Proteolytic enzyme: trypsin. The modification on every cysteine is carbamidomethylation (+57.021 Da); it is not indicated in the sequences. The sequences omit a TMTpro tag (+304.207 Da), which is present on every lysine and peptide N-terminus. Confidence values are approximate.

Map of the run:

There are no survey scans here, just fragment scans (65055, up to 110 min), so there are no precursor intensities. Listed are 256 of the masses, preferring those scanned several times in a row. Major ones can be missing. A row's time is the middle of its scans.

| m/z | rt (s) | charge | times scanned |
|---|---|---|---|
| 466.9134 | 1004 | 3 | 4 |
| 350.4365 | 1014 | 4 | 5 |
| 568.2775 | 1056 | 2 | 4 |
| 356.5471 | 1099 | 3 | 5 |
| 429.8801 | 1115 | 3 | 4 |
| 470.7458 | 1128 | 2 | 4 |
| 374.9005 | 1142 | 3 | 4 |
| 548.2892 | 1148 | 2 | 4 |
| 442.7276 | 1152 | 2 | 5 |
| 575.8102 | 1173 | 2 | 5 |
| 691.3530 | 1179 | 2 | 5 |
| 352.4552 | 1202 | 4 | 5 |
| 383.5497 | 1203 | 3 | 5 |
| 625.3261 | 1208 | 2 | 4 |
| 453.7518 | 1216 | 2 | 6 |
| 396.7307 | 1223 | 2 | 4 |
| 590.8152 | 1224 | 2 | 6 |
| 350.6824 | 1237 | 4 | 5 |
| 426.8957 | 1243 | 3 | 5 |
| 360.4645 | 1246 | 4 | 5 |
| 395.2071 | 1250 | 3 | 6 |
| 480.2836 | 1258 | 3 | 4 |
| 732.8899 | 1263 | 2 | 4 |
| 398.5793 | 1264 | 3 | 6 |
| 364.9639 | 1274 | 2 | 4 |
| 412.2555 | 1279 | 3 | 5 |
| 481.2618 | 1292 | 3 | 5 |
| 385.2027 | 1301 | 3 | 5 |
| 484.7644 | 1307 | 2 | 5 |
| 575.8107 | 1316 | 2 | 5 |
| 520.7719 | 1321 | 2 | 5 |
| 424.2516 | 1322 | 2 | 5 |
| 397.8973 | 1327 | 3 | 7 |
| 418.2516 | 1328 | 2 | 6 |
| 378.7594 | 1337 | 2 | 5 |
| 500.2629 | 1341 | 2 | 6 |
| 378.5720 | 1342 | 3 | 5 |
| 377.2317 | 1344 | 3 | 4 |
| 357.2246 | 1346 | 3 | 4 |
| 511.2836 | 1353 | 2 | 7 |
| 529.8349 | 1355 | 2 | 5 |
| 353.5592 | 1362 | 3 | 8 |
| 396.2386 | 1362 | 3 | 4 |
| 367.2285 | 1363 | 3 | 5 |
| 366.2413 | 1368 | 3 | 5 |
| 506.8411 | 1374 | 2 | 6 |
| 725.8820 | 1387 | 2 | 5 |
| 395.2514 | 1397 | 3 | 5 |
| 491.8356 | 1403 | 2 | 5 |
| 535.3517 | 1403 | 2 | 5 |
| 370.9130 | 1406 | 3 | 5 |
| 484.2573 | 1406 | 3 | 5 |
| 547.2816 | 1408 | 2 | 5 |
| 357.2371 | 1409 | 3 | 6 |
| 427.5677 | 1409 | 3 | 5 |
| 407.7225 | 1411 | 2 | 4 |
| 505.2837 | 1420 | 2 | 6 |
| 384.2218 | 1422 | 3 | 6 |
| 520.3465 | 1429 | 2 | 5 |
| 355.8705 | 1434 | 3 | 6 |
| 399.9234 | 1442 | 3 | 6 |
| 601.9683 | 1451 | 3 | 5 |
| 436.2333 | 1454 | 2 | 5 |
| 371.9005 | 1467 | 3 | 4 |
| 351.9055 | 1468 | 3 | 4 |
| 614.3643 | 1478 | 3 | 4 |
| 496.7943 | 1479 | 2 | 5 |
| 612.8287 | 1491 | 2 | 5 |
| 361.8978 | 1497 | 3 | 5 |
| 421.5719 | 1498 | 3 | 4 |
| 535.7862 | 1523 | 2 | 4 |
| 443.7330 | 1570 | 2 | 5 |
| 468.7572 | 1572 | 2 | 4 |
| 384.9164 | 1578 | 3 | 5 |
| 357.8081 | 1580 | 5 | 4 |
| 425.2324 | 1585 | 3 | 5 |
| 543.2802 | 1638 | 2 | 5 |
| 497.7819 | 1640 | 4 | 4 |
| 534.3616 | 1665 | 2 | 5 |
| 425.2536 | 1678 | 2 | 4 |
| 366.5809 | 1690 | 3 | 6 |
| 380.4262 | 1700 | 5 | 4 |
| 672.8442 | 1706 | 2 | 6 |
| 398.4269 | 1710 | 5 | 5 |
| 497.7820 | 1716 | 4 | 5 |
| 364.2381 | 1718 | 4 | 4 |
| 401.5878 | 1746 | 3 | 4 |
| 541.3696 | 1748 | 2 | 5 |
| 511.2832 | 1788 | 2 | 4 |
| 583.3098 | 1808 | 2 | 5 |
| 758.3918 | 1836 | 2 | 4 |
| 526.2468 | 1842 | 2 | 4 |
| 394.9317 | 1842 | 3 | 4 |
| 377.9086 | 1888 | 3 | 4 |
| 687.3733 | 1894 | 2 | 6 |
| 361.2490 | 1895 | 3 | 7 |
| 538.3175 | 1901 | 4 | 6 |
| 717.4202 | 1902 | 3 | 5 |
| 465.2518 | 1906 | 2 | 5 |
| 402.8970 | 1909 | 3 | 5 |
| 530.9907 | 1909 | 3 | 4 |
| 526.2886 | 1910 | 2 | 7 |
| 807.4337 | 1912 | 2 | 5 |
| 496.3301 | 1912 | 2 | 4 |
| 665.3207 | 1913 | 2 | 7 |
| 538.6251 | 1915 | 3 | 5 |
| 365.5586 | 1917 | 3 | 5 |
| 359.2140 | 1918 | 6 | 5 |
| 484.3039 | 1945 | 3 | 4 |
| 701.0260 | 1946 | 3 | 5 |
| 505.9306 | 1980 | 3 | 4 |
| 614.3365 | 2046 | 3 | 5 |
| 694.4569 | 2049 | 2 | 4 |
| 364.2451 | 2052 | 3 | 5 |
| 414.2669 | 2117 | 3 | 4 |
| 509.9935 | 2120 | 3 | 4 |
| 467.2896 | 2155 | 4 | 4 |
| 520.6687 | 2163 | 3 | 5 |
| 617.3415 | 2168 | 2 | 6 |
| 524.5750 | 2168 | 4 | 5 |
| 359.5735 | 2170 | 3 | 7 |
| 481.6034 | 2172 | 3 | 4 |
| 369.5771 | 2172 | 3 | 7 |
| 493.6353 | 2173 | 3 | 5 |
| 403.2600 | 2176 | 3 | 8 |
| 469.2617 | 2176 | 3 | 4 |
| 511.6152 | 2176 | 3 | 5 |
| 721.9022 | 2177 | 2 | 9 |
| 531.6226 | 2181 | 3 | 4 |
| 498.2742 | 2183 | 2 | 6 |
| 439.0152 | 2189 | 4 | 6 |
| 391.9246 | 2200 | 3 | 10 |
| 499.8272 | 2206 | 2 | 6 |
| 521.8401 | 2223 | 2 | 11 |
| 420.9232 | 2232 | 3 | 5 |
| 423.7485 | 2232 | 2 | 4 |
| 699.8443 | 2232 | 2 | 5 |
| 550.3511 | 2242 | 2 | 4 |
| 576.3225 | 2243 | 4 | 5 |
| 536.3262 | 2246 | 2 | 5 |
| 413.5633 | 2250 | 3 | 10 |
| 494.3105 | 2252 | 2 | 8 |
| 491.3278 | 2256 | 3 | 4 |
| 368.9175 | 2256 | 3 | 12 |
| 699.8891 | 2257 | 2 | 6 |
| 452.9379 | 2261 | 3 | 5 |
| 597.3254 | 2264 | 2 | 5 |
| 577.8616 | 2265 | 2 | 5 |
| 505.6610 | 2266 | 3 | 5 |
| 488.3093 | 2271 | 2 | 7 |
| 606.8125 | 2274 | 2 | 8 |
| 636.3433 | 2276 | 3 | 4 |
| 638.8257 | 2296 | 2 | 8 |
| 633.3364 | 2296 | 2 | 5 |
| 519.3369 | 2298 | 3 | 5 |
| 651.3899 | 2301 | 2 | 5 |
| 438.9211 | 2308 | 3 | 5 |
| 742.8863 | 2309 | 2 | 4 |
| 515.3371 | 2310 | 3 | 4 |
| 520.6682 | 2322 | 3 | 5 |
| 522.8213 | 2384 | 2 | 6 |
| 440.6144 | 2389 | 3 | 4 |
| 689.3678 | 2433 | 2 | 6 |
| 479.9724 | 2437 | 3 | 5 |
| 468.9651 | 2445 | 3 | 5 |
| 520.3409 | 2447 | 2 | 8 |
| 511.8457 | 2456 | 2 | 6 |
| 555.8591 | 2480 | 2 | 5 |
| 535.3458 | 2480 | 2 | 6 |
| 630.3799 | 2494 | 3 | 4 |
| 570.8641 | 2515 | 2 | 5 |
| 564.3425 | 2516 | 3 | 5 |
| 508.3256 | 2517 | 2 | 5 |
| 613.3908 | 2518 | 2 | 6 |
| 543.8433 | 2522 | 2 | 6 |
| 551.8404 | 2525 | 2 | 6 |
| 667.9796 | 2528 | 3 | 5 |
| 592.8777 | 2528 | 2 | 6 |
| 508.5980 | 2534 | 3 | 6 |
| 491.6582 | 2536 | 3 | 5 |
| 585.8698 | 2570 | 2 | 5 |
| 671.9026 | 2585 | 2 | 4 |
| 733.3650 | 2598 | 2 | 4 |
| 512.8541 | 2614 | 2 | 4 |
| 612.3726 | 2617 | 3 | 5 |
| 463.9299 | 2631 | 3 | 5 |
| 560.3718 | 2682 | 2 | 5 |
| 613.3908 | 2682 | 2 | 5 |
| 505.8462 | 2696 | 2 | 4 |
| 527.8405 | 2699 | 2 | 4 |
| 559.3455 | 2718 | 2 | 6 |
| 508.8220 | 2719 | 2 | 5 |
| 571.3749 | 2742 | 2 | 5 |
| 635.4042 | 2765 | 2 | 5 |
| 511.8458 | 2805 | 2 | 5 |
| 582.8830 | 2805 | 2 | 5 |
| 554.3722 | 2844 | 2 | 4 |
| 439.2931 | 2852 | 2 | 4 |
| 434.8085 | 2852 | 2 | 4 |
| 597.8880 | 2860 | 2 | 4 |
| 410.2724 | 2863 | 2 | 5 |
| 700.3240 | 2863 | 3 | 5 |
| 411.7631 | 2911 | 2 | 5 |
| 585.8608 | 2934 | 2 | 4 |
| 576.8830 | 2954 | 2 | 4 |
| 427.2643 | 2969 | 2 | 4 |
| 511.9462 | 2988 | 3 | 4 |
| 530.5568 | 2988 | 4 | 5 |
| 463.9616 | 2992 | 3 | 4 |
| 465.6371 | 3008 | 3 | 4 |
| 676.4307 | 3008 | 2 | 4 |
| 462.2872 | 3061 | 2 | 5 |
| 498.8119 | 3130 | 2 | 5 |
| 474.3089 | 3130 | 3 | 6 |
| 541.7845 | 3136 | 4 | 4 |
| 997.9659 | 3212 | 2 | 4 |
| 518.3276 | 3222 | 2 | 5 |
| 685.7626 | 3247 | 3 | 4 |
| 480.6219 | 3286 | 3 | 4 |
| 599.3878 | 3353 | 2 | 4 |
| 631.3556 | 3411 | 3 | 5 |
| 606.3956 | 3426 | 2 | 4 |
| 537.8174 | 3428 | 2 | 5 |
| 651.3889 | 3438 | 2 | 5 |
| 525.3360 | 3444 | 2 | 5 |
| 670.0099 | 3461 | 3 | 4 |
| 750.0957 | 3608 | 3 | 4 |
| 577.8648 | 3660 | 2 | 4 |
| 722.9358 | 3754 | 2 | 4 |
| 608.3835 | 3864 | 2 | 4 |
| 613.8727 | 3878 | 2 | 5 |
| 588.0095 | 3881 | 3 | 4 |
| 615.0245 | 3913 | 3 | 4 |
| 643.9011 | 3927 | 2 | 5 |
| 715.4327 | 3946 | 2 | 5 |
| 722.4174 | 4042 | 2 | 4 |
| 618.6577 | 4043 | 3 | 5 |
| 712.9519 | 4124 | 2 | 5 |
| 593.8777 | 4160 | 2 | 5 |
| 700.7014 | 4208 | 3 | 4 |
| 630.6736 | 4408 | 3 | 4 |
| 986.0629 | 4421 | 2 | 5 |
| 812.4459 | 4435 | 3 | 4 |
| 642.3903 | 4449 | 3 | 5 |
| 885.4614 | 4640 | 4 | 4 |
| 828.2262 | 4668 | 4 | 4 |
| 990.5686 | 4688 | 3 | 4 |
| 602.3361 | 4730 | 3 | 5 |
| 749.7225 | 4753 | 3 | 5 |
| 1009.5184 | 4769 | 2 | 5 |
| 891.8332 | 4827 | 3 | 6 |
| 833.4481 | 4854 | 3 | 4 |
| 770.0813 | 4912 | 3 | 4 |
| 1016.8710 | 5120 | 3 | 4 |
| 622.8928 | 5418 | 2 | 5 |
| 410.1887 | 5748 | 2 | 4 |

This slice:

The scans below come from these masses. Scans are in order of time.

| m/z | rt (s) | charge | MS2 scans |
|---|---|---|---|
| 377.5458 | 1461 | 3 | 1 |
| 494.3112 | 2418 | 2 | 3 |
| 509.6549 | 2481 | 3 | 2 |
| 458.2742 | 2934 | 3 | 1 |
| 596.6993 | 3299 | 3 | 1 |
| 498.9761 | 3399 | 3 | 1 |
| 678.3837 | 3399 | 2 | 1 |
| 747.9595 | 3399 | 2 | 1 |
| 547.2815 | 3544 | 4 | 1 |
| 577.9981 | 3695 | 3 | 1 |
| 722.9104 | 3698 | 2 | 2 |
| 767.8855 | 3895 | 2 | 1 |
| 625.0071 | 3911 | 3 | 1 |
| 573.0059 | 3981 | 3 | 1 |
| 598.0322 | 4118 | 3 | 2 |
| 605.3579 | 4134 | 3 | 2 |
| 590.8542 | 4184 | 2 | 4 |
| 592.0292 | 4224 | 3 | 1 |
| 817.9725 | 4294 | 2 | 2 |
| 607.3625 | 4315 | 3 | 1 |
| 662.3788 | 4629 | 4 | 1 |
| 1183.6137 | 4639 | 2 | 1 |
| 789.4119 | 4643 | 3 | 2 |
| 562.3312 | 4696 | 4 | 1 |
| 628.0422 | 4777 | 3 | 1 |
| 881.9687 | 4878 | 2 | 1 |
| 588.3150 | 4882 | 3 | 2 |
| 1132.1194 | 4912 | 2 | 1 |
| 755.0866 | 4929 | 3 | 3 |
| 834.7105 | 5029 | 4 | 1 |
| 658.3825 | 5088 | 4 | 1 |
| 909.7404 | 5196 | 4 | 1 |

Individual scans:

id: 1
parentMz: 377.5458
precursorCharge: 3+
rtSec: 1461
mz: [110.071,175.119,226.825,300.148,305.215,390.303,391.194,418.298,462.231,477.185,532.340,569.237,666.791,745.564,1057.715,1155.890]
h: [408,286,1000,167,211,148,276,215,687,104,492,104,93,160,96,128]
Peak identities:
110.071: Imm-H
175.119: y1
300.148: y5^2+
305.215: whole tag
390.303: a1
391.194: y3
418.298: b1
462.231: y4
532.340: b2
Sequence: LNHASER
Conf.: 0.90
Alternative assignments: none close

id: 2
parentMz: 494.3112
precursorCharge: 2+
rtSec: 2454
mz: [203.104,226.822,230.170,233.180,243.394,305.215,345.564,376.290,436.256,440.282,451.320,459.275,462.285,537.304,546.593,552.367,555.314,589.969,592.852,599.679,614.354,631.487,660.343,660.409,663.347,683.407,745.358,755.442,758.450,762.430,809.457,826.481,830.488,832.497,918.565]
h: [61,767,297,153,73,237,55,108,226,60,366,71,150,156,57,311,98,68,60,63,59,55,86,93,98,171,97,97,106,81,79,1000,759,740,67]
Peak identities: nothing assigned
Sequence: unknown

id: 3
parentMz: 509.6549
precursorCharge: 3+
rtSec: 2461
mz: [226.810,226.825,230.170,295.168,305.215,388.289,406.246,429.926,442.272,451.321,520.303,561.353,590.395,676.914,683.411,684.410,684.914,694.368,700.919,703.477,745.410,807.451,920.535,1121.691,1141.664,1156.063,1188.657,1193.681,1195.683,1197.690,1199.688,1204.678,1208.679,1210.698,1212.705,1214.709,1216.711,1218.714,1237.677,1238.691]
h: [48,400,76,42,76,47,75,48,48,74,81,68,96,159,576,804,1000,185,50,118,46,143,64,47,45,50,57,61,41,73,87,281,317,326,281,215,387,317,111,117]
Peak identities:
305.215: whole tag
520.303: b2
561.353: y7^2+
590.395: y2-NH3
694.368: b4
703.477: y3-NH3
807.451: b5
920.535: b6
1121.691: y7
Sequence: TNSSIIKR
Conf.: 0.90
Alternative assignments: none close

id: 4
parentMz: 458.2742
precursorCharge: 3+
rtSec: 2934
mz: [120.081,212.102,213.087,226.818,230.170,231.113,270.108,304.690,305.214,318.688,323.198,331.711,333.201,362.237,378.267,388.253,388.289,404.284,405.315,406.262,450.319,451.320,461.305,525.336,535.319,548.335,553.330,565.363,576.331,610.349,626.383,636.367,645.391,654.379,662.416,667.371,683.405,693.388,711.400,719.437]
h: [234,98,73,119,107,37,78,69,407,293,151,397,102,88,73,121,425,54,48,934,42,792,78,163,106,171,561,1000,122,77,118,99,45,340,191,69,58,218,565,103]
Peak identities:
120.081: Imm-F
212.102: int PN
305.214: whole tag
323.198: y3-NH3^2+
331.711: y3^2+
378.267: a1
406.262: b1
451.320: y1
525.336: a2
535.319: b2-H2O
548.335: y2-NH3
553.330: b2
565.363: y2
626.383: a3
636.367: b3-H2O
645.391: y3-NH3
654.379: b3
662.416: y3
683.405: a4
693.388: b4-H2O
711.400: b4
719.437: y4
Sequence: TFTGPNK
Conf.: 0.99
Alternative assignments: none close

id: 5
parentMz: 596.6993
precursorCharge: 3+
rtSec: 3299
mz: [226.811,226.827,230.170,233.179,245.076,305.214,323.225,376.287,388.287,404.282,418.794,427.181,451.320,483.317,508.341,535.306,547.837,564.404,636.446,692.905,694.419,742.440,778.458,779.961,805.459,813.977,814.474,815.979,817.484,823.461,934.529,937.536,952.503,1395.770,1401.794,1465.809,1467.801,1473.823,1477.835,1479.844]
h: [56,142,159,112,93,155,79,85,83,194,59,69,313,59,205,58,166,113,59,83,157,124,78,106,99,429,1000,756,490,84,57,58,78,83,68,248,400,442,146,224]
Peak identities:
305.214: whole tag
376.287: a1
404.282: b1
418.794: b2^2+
451.320: y1
483.317: b3^2+
508.341: y2
547.837: b4^2+
692.905: y6^2+
694.419: y3
823.461: y4
952.503: y5
Sequence: VKEQ[Deamidated]WGK
Conf.: 0.99
Alternative assignments: none close

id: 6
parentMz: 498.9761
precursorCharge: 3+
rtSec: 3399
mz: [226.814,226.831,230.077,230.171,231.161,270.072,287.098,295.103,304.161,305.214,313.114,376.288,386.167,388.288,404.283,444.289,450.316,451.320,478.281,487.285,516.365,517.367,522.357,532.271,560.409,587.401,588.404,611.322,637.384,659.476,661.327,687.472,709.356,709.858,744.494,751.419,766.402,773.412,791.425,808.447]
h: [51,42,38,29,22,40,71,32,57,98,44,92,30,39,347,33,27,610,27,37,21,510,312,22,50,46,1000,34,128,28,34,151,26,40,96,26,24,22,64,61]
Peak identities:
230.077: int ND
287.098: int GND
305.214: whole tag
376.288: a1
386.167: int VGND
404.283: b1
451.320: y1
517.367: b2
522.357: y2
560.409: a3
588.404: b3
637.384: y3
659.476: a4
687.472: b4
744.494: b5
751.419: y4
791.425: y5-NH3
808.447: y5
Sequence: VIAVGNDAK
Conf.: 0.99
Alternative assignments: none close

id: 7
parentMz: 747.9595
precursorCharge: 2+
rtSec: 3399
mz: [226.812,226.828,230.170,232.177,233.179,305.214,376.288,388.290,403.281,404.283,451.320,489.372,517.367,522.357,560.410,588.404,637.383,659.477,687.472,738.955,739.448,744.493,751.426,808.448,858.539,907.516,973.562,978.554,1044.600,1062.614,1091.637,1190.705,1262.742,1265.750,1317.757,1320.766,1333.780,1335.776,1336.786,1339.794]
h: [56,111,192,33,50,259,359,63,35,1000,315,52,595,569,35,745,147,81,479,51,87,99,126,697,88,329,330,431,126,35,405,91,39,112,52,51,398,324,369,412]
The same neutral mass as scan 6, at another charge and at about the same time. Shared peaks include that scan's b3, b4, b5, y1, y2, y3, y4 and y5.
Peak identities:
305.214: whole tag
376.288: a1
404.283: b1
451.320: y1
489.372: a2
517.367: b2
522.357: y2
560.410: a3
588.404: b3
637.383: y3
659.477: a4
687.472: b4
738.955: prec-H2O^2+
739.448: prec-NH3^2+
744.493: b5
751.426: y4
808.448: y5
858.539: b6
907.516: y6
973.562: b7
978.554: y7
1044.600: b8
1091.637: y8
Sequence: VIAVGNDAK
Conf.: 0.99
Alternative assignments: none close

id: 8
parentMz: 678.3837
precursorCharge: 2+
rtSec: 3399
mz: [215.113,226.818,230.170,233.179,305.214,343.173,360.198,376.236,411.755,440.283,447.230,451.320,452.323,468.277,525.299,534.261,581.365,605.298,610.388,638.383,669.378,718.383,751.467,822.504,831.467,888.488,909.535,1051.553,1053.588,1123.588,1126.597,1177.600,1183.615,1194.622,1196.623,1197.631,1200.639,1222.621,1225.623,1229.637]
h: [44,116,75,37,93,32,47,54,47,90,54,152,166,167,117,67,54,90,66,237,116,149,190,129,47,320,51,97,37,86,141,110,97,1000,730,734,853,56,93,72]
Peak identities:
215.113: y2-NH3
305.214: whole tag
343.173: y4-NH3
360.198: y4
440.283: a1
447.230: y5
468.277: b1
525.299: b2
534.261: y6
605.298: y7
610.388: a3
638.383: b3
669.378: prec-H2O^2+
718.383: y8
751.467: b4
822.504: b5
831.467: y9
888.488: y10
909.535: b6
1053.588: b8
Sequence: YGILASSGAGR
Conf.: 0.99
Alternative assignments: none close

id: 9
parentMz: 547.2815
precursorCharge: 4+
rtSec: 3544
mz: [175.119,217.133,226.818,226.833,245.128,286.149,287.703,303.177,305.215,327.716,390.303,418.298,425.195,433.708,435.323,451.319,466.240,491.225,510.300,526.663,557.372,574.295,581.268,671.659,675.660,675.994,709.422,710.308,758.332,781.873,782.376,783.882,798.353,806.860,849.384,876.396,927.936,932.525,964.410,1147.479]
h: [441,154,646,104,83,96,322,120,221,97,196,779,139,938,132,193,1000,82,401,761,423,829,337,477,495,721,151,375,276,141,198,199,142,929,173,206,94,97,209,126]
Peak identities:
175.119: y1
217.133: int PF-CO
245.128: int PF
286.149: y2-NH3
287.703: b2^2+
303.177: y2
305.215: whole tag
327.716: b3-NH3^2+
390.303: a1
418.298: b1
425.195: y6-NH3^2+
433.708: y6^2+
466.240: y3
491.225: y7^2+
510.300: b6^2+
557.372: b2-NH3
574.295: b11^3+
581.268: y4
710.308: y5
758.332: y11^2+
798.353: y12-NH3^2+
806.860: y12^2+
849.384: y6-NH3
876.396: y13-NH3^2+
964.410: y7-NH3
Sequence: LRPFSNWDREDYQR
Conf.: 0.99
Alternative assignments: none close

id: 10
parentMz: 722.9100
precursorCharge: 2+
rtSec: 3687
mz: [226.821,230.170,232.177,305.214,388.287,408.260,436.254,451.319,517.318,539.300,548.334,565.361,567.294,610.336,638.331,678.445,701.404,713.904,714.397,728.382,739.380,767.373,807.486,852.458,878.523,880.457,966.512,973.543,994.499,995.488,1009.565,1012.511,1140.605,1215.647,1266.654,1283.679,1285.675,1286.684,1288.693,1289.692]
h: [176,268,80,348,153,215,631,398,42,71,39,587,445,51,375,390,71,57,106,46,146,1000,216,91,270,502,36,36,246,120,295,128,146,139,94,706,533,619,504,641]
Peak identities:
305.214: whole tag
408.260: a1
436.254: b1
451.319: y1
539.300: a2
548.334: y2-NH3
565.361: y2
567.294: b2
610.336: a3
638.331: b3
678.445: y3
713.904: prec-H2O^2+
714.397: prec-NH3^2+
739.380: a4
767.373: b4
807.486: y4
852.458: a5
878.523: y5
880.457: b5
966.512: a6
994.499: b6
1009.565: y6
Sequence: MMAEINK
Conf.: 0.99
Alternative assignments: none close

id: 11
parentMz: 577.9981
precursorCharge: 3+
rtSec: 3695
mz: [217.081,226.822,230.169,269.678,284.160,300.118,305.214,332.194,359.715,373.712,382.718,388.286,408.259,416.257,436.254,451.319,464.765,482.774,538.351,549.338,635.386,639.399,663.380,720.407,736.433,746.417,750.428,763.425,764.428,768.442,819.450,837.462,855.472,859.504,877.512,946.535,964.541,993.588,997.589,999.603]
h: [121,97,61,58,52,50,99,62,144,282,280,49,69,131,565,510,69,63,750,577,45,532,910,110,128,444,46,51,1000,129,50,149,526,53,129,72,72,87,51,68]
Peak identities:
217.081: int SE
269.678: y2^2+
305.214: whole tag
408.259: a1
436.254: b1
451.319: y1
538.351: y2
549.338: b2
635.386: a3
639.399: y3
663.380: b3
736.433: a4
746.417: b4-H2O
750.428: y4-H2O
764.428: b4
768.442: y4
837.462: y5-H2O
855.472: y5
859.504: b5-H2O
877.512: b5
946.535: b6-H2O
964.541: b6
Sequence: MINTISETSK
Conf.: 0.99
Alternative assignments: none close

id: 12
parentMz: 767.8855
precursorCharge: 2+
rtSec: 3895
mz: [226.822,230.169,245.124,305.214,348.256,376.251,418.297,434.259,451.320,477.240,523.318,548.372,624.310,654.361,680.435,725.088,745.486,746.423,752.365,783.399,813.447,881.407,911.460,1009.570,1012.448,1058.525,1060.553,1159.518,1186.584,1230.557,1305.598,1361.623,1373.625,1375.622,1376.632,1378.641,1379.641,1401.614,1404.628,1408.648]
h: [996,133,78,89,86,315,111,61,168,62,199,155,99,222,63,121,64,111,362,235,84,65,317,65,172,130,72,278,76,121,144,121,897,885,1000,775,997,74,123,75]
Peak identities:
245.124: y2-NH3
305.214: whole tag
348.256: a1
376.251: b1
477.240: y4
523.318: b2
624.310: y5
654.361: b3
752.365: y6
783.399: b4
881.407: y7
911.460: b5
1012.448: y8
1058.525: b6
1159.518: y9
1186.584: b7
Sequence: AFMEQFQSSR
Conf.: 0.99
Alternative assignments: none close

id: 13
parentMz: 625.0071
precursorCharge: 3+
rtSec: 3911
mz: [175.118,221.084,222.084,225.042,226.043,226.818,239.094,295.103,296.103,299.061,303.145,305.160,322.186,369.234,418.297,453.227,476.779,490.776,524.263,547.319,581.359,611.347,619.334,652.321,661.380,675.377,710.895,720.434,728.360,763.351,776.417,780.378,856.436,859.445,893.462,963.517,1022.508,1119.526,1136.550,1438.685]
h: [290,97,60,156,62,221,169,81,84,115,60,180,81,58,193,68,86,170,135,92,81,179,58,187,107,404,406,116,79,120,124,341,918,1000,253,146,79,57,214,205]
Peak identities:
175.118: y1
305.160: y2-NH3
322.186: y2
369.234: b3^2+
418.297: b1
453.227: y3
490.776: b5^2+
524.263: y4
547.319: b6^2+
581.359: b2
611.347: b7^2+
619.334: prec-NH3^3+
652.321: y5
675.377: b8^2+
710.895: b9^2+
720.434: b3-NH3
728.360: y11^2+
763.351: y6-NH3
776.417: b10^2+
780.378: y6
893.462: y7
963.517: b5-NH3
1022.508: y8
1119.526: y9-NH3
1136.550: y9
1438.685: y11-NH3
Sequence: IYRNEIQQAMFR
Conf.: 0.99
Alternative assignments: none close

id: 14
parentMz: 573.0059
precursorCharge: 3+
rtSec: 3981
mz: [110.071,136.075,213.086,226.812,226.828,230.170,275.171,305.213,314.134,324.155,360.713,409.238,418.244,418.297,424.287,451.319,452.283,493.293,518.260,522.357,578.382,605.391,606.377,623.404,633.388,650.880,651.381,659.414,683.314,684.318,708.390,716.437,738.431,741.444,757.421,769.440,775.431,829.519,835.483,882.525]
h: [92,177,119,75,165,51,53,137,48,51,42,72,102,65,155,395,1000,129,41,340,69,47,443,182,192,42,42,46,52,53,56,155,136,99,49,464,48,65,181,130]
Peak identities:
136.075: Imm-Y
213.086: int PD
305.213: whole tag
314.134: int PDT
360.713: y4-H2O^2+
409.238: y5-H2O^2+
418.244: y5^2+
451.319: y1
493.293: b2
522.357: y2
578.382: a3
605.391: y3-H2O
606.377: b3
623.404: y3
738.431: y4
741.444: a4
769.440: b4
835.483: y5
882.525: b5
Sequence: STLYLPDTAK
Conf.: 0.99
Alternative assignments: none close

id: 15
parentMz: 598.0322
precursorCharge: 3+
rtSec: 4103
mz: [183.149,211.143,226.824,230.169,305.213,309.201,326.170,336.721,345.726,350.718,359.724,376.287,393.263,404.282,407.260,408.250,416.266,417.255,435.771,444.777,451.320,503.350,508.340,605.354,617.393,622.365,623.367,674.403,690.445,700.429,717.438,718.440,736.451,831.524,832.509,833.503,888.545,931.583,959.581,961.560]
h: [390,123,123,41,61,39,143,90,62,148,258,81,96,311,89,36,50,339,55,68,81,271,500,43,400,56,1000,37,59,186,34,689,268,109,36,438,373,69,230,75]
Peak identities:
183.149: int PI-CO
211.143: int PI
305.213: whole tag
326.170: int PID
359.724: y4-H2O^2+
376.287: a1
404.282: b1
408.250: y5-H2O^2+
417.255: y5^2+
451.320: y1
503.350: b2
508.340: y2
605.354: y3-H2O
617.393: b3
623.367: y3
690.445: a4
700.429: b4-H2O
718.440: b4
736.451: y4
831.524: b5
833.503: y5
888.545: b6
931.583: a7
959.581: b7
961.560: y7
Sequence: VVNTLGAPIDGK
Conf.: 0.99
Alternative assignments: none close

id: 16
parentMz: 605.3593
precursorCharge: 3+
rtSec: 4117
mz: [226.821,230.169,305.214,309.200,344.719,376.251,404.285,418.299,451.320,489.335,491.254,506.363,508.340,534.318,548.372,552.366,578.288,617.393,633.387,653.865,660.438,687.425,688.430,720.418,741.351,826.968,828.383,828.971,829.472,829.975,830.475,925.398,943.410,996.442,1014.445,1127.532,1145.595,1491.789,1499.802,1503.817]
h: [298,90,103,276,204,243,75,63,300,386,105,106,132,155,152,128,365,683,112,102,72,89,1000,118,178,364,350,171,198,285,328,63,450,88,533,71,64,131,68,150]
Peak identities:
305.214: whole tag
404.285: b1
451.320: y1
508.340: y2
617.393: b3
Sequence: VVNTLGAPIDGK with a sodium ion in place of a proton (+21.982 Da); the site is not settled
Conf.: 0.30
Alternative assignments: none close

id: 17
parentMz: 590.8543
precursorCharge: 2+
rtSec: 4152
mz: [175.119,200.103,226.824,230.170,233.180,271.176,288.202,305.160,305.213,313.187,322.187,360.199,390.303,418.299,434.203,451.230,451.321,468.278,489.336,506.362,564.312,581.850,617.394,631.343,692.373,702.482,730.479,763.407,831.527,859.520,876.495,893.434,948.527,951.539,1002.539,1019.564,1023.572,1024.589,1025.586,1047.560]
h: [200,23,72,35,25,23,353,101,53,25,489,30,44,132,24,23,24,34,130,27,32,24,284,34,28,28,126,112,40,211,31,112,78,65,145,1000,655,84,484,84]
Peak identities:
175.119: y1
305.160: y2-NH3
305.213: whole tag
313.187: int AQL
322.187: y2
390.303: a1
418.299: b1
434.203: y3-NH3
451.230: y3
489.336: b2
564.312: y4
581.850: prec-H2O^2+
617.394: b3
692.373: y5
702.482: a4
730.479: b4
763.407: y6
831.527: a5
859.520: b5
Sequence: LAQLEFR
Conf.: 0.99
Alternative assignments: none close

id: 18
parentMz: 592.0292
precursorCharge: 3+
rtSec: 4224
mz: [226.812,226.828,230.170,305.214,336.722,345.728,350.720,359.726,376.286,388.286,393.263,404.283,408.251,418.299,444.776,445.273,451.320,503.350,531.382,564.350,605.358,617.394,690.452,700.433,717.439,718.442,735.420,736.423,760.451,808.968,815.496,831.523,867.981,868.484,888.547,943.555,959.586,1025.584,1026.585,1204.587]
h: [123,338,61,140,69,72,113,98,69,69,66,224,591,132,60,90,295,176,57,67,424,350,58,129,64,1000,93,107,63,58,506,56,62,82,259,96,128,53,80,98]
Compared with scan 15, this peptide measures about 18.01 Da lighter. The peaks in common include that scan's b1, b2, b3, b4, b5, b6, b7 and y1. Shifted by that mass, divided by the ion's charge: that scan's y3 to 605.358, y5 to 815.496, y5^2+ to 408.251, y7 to 943.555.
Peak identities:
305.214: whole tag
350.720: y4-H2O^2+
359.726: y4^2+
376.286: a1
404.283: b1
408.251: y5^2+
451.320: y1
503.350: b2
605.358: y3
617.394: b3
690.452: a4
700.433: b4-H2O
718.442: b4
815.496: y5
831.523: b5
888.547: b6
943.555: y7
959.586: b7
Sequence: VVNTLGAPID[Dehydrated]GK
Conf.: 0.65
Alternative assignments: none close

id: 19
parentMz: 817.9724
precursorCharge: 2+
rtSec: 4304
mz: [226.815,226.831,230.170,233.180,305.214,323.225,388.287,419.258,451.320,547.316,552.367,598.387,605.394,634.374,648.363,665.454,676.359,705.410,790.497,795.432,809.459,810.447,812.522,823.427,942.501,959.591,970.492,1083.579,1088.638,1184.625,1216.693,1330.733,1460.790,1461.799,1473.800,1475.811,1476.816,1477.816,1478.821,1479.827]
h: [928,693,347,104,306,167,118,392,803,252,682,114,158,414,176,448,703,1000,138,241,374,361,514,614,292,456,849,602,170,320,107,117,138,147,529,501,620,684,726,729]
Peak identities:
305.214: whole tag
419.258: b1
451.320: y1
547.316: b2
552.367: y2
648.363: a3
665.454: y3
676.359: b3
795.432: a4
809.459: prec-NH3^2+
812.522: y4
823.427: b4
942.501: a5
959.591: y5
970.492: b5
1083.579: b6
1088.638: y6
1184.625: b7
1216.693: y7
Sequence: NQEFFLTK
Conf.: 0.99
Alternative assignments: none close

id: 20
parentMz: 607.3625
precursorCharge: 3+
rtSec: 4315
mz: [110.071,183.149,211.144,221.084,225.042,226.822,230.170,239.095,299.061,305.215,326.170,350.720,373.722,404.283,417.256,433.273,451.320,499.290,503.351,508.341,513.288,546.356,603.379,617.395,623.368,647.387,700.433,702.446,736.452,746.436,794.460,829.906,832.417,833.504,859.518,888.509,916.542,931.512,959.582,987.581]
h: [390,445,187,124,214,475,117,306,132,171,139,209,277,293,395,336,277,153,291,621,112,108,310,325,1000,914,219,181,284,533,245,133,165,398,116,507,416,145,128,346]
Compared with scan 15, this peptide measures about 27.99 Da heavier. The peaks in common include that scan's b2, b3, y1, y2, y3, y4, y5 and y5^2+. Shifted by that mass: scan 15's b4 to 746.436, b5 to 859.518, b6 to 916.542, b7 to 987.581.
Peak identities:
183.149: int PI-CO
211.144: int PI
305.215: whole tag
326.170: int PID
404.283: b1
417.256: y5^2+
451.320: y1
503.351: b2
508.341: y2
617.395: b3
623.368: y3
736.452: y4
746.436: b4
833.504: y5
859.518: b5
916.542: b6
959.582: a7
987.581: b7
Sequence: VVNT[Formyl]LGAPIDGK
Conf.: 0.90
Alternative assignments: none close

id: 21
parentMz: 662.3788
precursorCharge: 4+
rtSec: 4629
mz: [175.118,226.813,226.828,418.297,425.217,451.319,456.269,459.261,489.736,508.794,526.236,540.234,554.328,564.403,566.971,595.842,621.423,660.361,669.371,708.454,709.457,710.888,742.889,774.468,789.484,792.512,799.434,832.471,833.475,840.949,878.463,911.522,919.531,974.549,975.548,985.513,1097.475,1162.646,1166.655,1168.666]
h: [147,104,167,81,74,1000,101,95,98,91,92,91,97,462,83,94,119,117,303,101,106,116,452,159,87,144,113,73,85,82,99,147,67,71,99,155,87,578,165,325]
Peak identities:
418.297: b1
451.319: y1
456.269: b5^2+
554.328: b7^2+
564.403: y2
595.842: b8-H2O^2+
660.361: b9-H2O^2+
669.371: b9^2+
742.889: b10^2+
774.468: b4
792.512: y4
799.434: b11^2+
840.949: b12-H2O^2+
878.463: b13^2+
911.522: b5
985.513: b15^2+
Sequence: IQVEHPVTEM[Oxidation]ITGVDLIK
Conf.: 0.99
Alternative assignments: none close

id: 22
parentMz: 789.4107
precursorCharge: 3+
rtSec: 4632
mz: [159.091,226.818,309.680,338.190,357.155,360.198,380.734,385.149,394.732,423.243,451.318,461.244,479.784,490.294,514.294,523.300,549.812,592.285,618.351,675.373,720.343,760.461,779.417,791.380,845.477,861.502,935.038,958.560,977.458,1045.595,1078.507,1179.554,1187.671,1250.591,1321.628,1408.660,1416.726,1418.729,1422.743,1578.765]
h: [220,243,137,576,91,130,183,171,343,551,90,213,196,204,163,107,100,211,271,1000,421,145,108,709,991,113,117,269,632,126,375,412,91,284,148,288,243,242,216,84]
Peak identities:
159.091: Imm-W
360.198: y3
461.244: y4
490.294: b2
592.285: y5
618.351: b3
675.373: b4
720.343: y6
791.380: y7
845.477: b6
958.560: b7
977.458: y8
1045.595: b8
1078.507: y9
1179.554: y10
1187.671: b10
1250.591: y11
1321.628: y12
1408.660: y13
1578.765: y15
Sequence: GQQGIGISAATTWAQMTNAR
Conf.: 0.99
Alternative assignments: none close

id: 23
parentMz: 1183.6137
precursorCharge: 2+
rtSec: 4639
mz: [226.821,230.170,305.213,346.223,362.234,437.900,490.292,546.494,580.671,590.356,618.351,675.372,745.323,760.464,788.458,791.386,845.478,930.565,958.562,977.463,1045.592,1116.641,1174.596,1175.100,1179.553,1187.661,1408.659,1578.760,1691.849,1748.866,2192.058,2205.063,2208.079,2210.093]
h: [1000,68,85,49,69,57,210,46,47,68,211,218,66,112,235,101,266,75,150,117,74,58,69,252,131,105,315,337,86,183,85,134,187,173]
Same neutral mass as scan 22, at another charge and at about the same time. Recurring here: that scan's b7, b8, b10, y7, y8, y10, y13 and y15.
Peak identities:
305.213: whole tag
362.234: b1
490.292: b2
590.356: a3
618.351: b3
675.372: b4
760.464: a5
788.458: b5
791.386: y7
845.478: b6
930.565: a7
958.562: b7
977.463: y8
1045.592: b8
1174.596: prec-H2O^2+
1175.100: prec-NH3^2+
1179.553: y10
1187.661: b10
1408.659: y13
1578.760: y15
1691.849: y16
1748.866: y17
Sequence: GQQGIGISAATTWAQMTNAR
Conf.: 0.99
Alternative assignments: none close

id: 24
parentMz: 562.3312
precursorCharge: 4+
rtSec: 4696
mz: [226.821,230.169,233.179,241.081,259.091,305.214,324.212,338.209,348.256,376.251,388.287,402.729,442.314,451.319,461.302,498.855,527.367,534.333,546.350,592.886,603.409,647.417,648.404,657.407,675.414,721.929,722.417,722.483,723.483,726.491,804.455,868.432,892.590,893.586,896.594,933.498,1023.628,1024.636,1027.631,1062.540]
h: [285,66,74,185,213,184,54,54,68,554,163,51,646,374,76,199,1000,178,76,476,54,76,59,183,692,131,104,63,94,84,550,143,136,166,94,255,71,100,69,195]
Peak identities:
241.081: int EE-H2O
259.091: int EE
305.214: whole tag
348.256: a1
376.251: b1
442.314: y2^2+
451.319: y1
498.855: y3^2+
527.367: y4^2+
534.333: a2
592.886: y5^2+
647.417: a3
648.404: y6-H2O^2+
657.407: y6^2+
675.414: b3
721.929: y7^2+
804.455: b4
933.498: b5
1062.540: b6
Sequence: AWLEEEMGIKK
Conf.: 0.99
Alternative assignments: none close

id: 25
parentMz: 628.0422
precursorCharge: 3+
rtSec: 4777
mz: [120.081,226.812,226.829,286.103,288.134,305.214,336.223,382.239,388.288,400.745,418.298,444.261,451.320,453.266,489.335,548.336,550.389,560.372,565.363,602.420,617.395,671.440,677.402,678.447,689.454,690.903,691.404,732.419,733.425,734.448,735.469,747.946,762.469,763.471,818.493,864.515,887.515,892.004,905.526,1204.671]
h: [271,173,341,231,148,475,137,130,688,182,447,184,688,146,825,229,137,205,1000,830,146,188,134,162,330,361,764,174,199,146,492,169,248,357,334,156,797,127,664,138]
Peak identities:
305.214: whole tag
418.298: b1
451.320: y1
489.335: b2
548.336: y2-NH3
565.363: y2
602.420: b3
671.440: b4-H2O
678.447: y3
689.454: b4
735.469: y4
818.493: b5
864.515: y5
887.515: b6-H2O
905.526: b6
1204.671: b9
Sequence: LALSESLEGLNK
Conf.: 0.99
Alternative assignments: none close

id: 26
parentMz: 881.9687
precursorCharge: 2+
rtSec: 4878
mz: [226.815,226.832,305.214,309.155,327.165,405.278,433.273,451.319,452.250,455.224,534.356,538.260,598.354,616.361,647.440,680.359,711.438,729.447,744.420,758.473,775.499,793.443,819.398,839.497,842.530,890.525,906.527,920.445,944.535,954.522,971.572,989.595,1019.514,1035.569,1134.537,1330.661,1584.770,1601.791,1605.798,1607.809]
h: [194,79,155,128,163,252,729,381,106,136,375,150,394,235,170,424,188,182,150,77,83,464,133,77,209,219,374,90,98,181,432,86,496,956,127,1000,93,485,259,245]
Peak identities:
305.214: whole tag
405.278: a1
433.273: b1
744.420: b4
819.398: y6
920.445: y7
944.535: b6
1019.514: y8
1134.537: y9
1330.661: y11
Sequence: QPVDVTPVWMMR
Conf.: 0.90
Alternative assignments: none close
Another precursor seems to contribute: M[Oxidation]LDILEPTQQTVDQLM[Oxidation]K/3 at m/z 881.81, with y1 451.319, y2 598.354, b3 680.359, y3 711.438, b4 793.443, y4 839.497, b5 906.527, y5 954.522, b6 1035.569

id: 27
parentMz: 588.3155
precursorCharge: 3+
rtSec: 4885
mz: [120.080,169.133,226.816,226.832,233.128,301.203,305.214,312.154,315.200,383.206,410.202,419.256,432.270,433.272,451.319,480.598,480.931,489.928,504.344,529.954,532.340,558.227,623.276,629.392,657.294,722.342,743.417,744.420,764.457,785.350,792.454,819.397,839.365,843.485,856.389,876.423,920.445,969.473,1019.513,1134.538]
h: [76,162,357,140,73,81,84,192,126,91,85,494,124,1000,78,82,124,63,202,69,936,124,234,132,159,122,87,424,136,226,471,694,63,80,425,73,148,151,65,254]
The same neutral mass as scan 26, at another charge and at about the same time. Recurring here: scan 26's b1, b4, y6, y7, y8 and y9.
Peak identities:
305.214: whole tag
312.154: int PVD
383.206: int PVW
410.202: y6^2+
433.272: b1
623.276: y4
629.392: b3
722.342: y5
744.420: b4
819.397: y6
843.485: b5
920.445: y7
1019.513: y8
1134.538: y9
Sequence: QPVDVTPVWMMR
Conf.: 0.99
Alternative assignments: none close

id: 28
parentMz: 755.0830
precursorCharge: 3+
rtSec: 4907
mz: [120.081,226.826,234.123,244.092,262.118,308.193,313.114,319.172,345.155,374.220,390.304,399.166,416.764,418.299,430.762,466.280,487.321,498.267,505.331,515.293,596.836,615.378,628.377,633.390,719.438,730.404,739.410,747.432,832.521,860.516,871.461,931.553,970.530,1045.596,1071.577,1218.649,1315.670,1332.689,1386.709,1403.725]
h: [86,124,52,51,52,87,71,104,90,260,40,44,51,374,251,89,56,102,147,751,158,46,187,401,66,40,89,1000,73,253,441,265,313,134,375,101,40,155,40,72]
Peak identities:
120.081: Imm-F
234.123: int NF-CO
244.092: int DQ
262.118: int NF
319.172: y3
390.304: a1
418.299: b1
487.321: b2-H2O
498.267: y5-NH3
505.331: b2
515.293: y5
615.378: b3-H2O
628.377: y6
633.390: b3
719.438: a4
730.404: b4-NH3
739.410: y7-NH3
747.432: b4
832.521: a5
860.516: b5
871.461: y8
931.553: b6
970.530: y9
1045.596: b7
1071.577: y10
1218.649: y11
1315.670: y12-NH3
1332.689: y12
1386.709: y13-NH3
1403.725: y13
Sequence: ISQNLANFTVDQLPVGSR
Conf.: 0.99
Alternative assignments: none close

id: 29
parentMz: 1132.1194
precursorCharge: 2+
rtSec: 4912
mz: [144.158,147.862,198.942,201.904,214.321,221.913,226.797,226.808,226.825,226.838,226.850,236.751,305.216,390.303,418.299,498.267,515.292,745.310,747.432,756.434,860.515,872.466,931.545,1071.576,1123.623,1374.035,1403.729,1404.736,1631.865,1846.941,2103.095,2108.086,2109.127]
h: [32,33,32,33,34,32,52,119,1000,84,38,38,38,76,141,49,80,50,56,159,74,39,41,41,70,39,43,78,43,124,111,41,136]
Same neutral mass as scan 28, at another charge and at about the same time. The peaks in common include that scan's b1, b4, b5, b6, y5, y10 and y13.
Peak identities:
305.216: whole tag
390.303: a1
418.299: b1
498.267: y5-NH3
515.292: y5
747.432: b4
756.434: y7
860.515: b5
931.545: b6
1071.576: y10
1403.729: y13
Sequence: ISQNLANFTVDQLPVGSR
Conf.: 0.90
Alternative assignments: none close

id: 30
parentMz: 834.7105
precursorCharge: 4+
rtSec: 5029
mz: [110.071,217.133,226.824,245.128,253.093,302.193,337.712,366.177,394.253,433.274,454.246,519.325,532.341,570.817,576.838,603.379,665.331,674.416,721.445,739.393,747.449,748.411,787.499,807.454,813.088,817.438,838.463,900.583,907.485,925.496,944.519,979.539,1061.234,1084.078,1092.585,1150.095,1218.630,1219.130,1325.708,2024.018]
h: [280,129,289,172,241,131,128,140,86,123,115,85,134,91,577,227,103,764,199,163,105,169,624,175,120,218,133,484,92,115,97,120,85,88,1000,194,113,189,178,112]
Peak identities:
110.071: Imm-H
253.093: int HD
366.177: int LHD
433.274: b1
519.325: b7^2+
532.341: b2
576.838: b8^2+
603.379: b3
674.416: b4
721.445: y9^2+
747.449: y6
787.499: b5
900.583: b6
979.539: y14^2+
1084.078: y16-NH3^2+
1092.585: y16^2+
1150.095: y17^2+
1218.630: y18^2+
1219.130: y18^2+ iso1
Sequence: QVAAILHDPEASENDKYVALQFLR
Conf.: 0.90
Alternative assignments: none close

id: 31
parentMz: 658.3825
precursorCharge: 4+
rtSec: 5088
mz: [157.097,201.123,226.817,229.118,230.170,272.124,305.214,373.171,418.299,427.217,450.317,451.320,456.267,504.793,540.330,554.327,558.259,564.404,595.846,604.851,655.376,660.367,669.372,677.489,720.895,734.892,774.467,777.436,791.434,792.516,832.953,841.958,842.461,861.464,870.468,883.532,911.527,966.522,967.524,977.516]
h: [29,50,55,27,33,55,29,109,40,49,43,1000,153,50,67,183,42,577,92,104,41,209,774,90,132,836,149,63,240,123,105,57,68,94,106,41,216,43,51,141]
Compared with scan 21, this peptide measures about 15.99 Da lighter. Recurring here: scan 21's b4, b5, b5^2+, b7^2+, b9^2+, y1, y2 and y4. Shifted by that mass, divided by the ion's charge: scan 21's b10^2+ to 734.892, b11^2+ to 791.434, b13^2+ to 870.468, b15^2+ to 977.516.
Peak identities:
157.097: int GV
201.123: int VT
229.118: int VE
272.124: int GVD
305.214: whole tag
373.171: int TGVD
418.299: b1
427.217: int PVTE
451.320: y1
456.267: b5^2+
504.793: b6^2+
554.327: b7^2+
558.259: int PVTEM
564.404: y2
595.846: b8-H2O^2+
604.851: b8^2+
660.367: b9-H2O^2+
669.372: b9^2+
677.489: y3
734.892: b10^2+
774.467: b4
791.434: b11^2+
792.516: y4
832.953: b12-H2O^2+
841.958: b12^2+
842.461: b12^2+ iso1
861.464: b13-H2O^2+
870.468: b13^2+
883.532: a5
911.527: b5
977.516: b15^2+
Sequence: IQVEHPVTEMITGVDLIK
Conf.: 0.99
Alternative assignments: none close

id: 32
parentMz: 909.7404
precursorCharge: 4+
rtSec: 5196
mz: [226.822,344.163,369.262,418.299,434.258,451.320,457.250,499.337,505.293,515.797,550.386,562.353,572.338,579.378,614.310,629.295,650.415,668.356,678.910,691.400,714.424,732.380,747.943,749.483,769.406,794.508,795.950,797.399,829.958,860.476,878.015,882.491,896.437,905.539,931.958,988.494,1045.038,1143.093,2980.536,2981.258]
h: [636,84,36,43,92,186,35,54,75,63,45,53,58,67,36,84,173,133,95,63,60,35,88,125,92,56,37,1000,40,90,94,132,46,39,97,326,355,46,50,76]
Peak identities:
344.163: int PVM[Oxidation]
434.258: b1
451.320: y1
457.250: int IPVM[Oxidation]
562.353: y2-NH3
579.378: y2
629.295: int PVM[Oxidation]LGD
650.415: y3
749.483: y4
896.437: b15^2+
931.958: b16^2+
988.494: b17^2+
1045.038: b18^2+
1143.093: b20^2+
Sequence: EQMSAAGFTLAGADHAIIPVM[Oxidation]LGDAVVAQK
Conf.: 0.90
Alternative assignments: none close

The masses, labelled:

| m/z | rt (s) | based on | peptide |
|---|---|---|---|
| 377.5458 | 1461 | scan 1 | LNHASER |
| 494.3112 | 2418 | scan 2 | unlabelled |
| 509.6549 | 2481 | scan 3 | TNSSIIKR |
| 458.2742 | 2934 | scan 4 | TFTGPNK |
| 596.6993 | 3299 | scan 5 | VKEQ[Deamidated]WGK |
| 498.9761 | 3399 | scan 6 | VIAVGNDAK |
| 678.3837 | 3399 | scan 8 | YGILASSGAGR |
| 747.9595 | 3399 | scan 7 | VIAVGNDAK |
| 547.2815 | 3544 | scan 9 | LRPFSNWDREDYQR |
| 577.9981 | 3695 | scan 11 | MINTISETSK |
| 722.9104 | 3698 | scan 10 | MMAEINK |
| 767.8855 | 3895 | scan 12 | AFMEQFQSSR |
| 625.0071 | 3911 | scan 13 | IYRNEIQQAMFR |
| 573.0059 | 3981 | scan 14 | STLYLPDTAK |
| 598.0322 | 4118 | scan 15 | VVNTLGAPIDGK |
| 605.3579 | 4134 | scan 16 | VVNTLGAPIDGK + a sodium ion in place of a proton (+21.982 Da) (site open) (only a guess) |
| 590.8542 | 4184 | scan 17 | LAQLEFR |
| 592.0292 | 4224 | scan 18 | VVNTLGAPID[Dehydrated]GK (uncertain) |
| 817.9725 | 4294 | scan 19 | NQEFFLTK |
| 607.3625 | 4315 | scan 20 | VVNT[Formyl]LGAPIDGK |
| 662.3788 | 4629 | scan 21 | IQVEHPVTEM[Oxidation]ITGVDLIK |
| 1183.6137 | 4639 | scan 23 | GQQGIGISAATTWAQMTNAR |
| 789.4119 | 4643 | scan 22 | GQQGIGISAATTWAQMTNAR |
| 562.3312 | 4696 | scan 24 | AWLEEEMGIKK |
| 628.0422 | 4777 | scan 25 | LALSESLEGLNK |
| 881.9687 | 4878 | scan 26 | QPVDVTPVWMMR |
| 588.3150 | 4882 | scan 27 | QPVDVTPVWMMR |
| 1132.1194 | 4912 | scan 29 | ISQNLANFTVDQLPVGSR |
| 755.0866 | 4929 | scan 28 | ISQNLANFTVDQLPVGSR |
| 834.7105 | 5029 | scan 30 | QVAAILHDPEASENDKYVALQFLR |
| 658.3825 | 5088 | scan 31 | IQVEHPVTEMITGVDLIK |
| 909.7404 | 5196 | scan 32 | EQMSAAGFTLAGADHAIIPVM[Oxidation]LGDAVVAQK |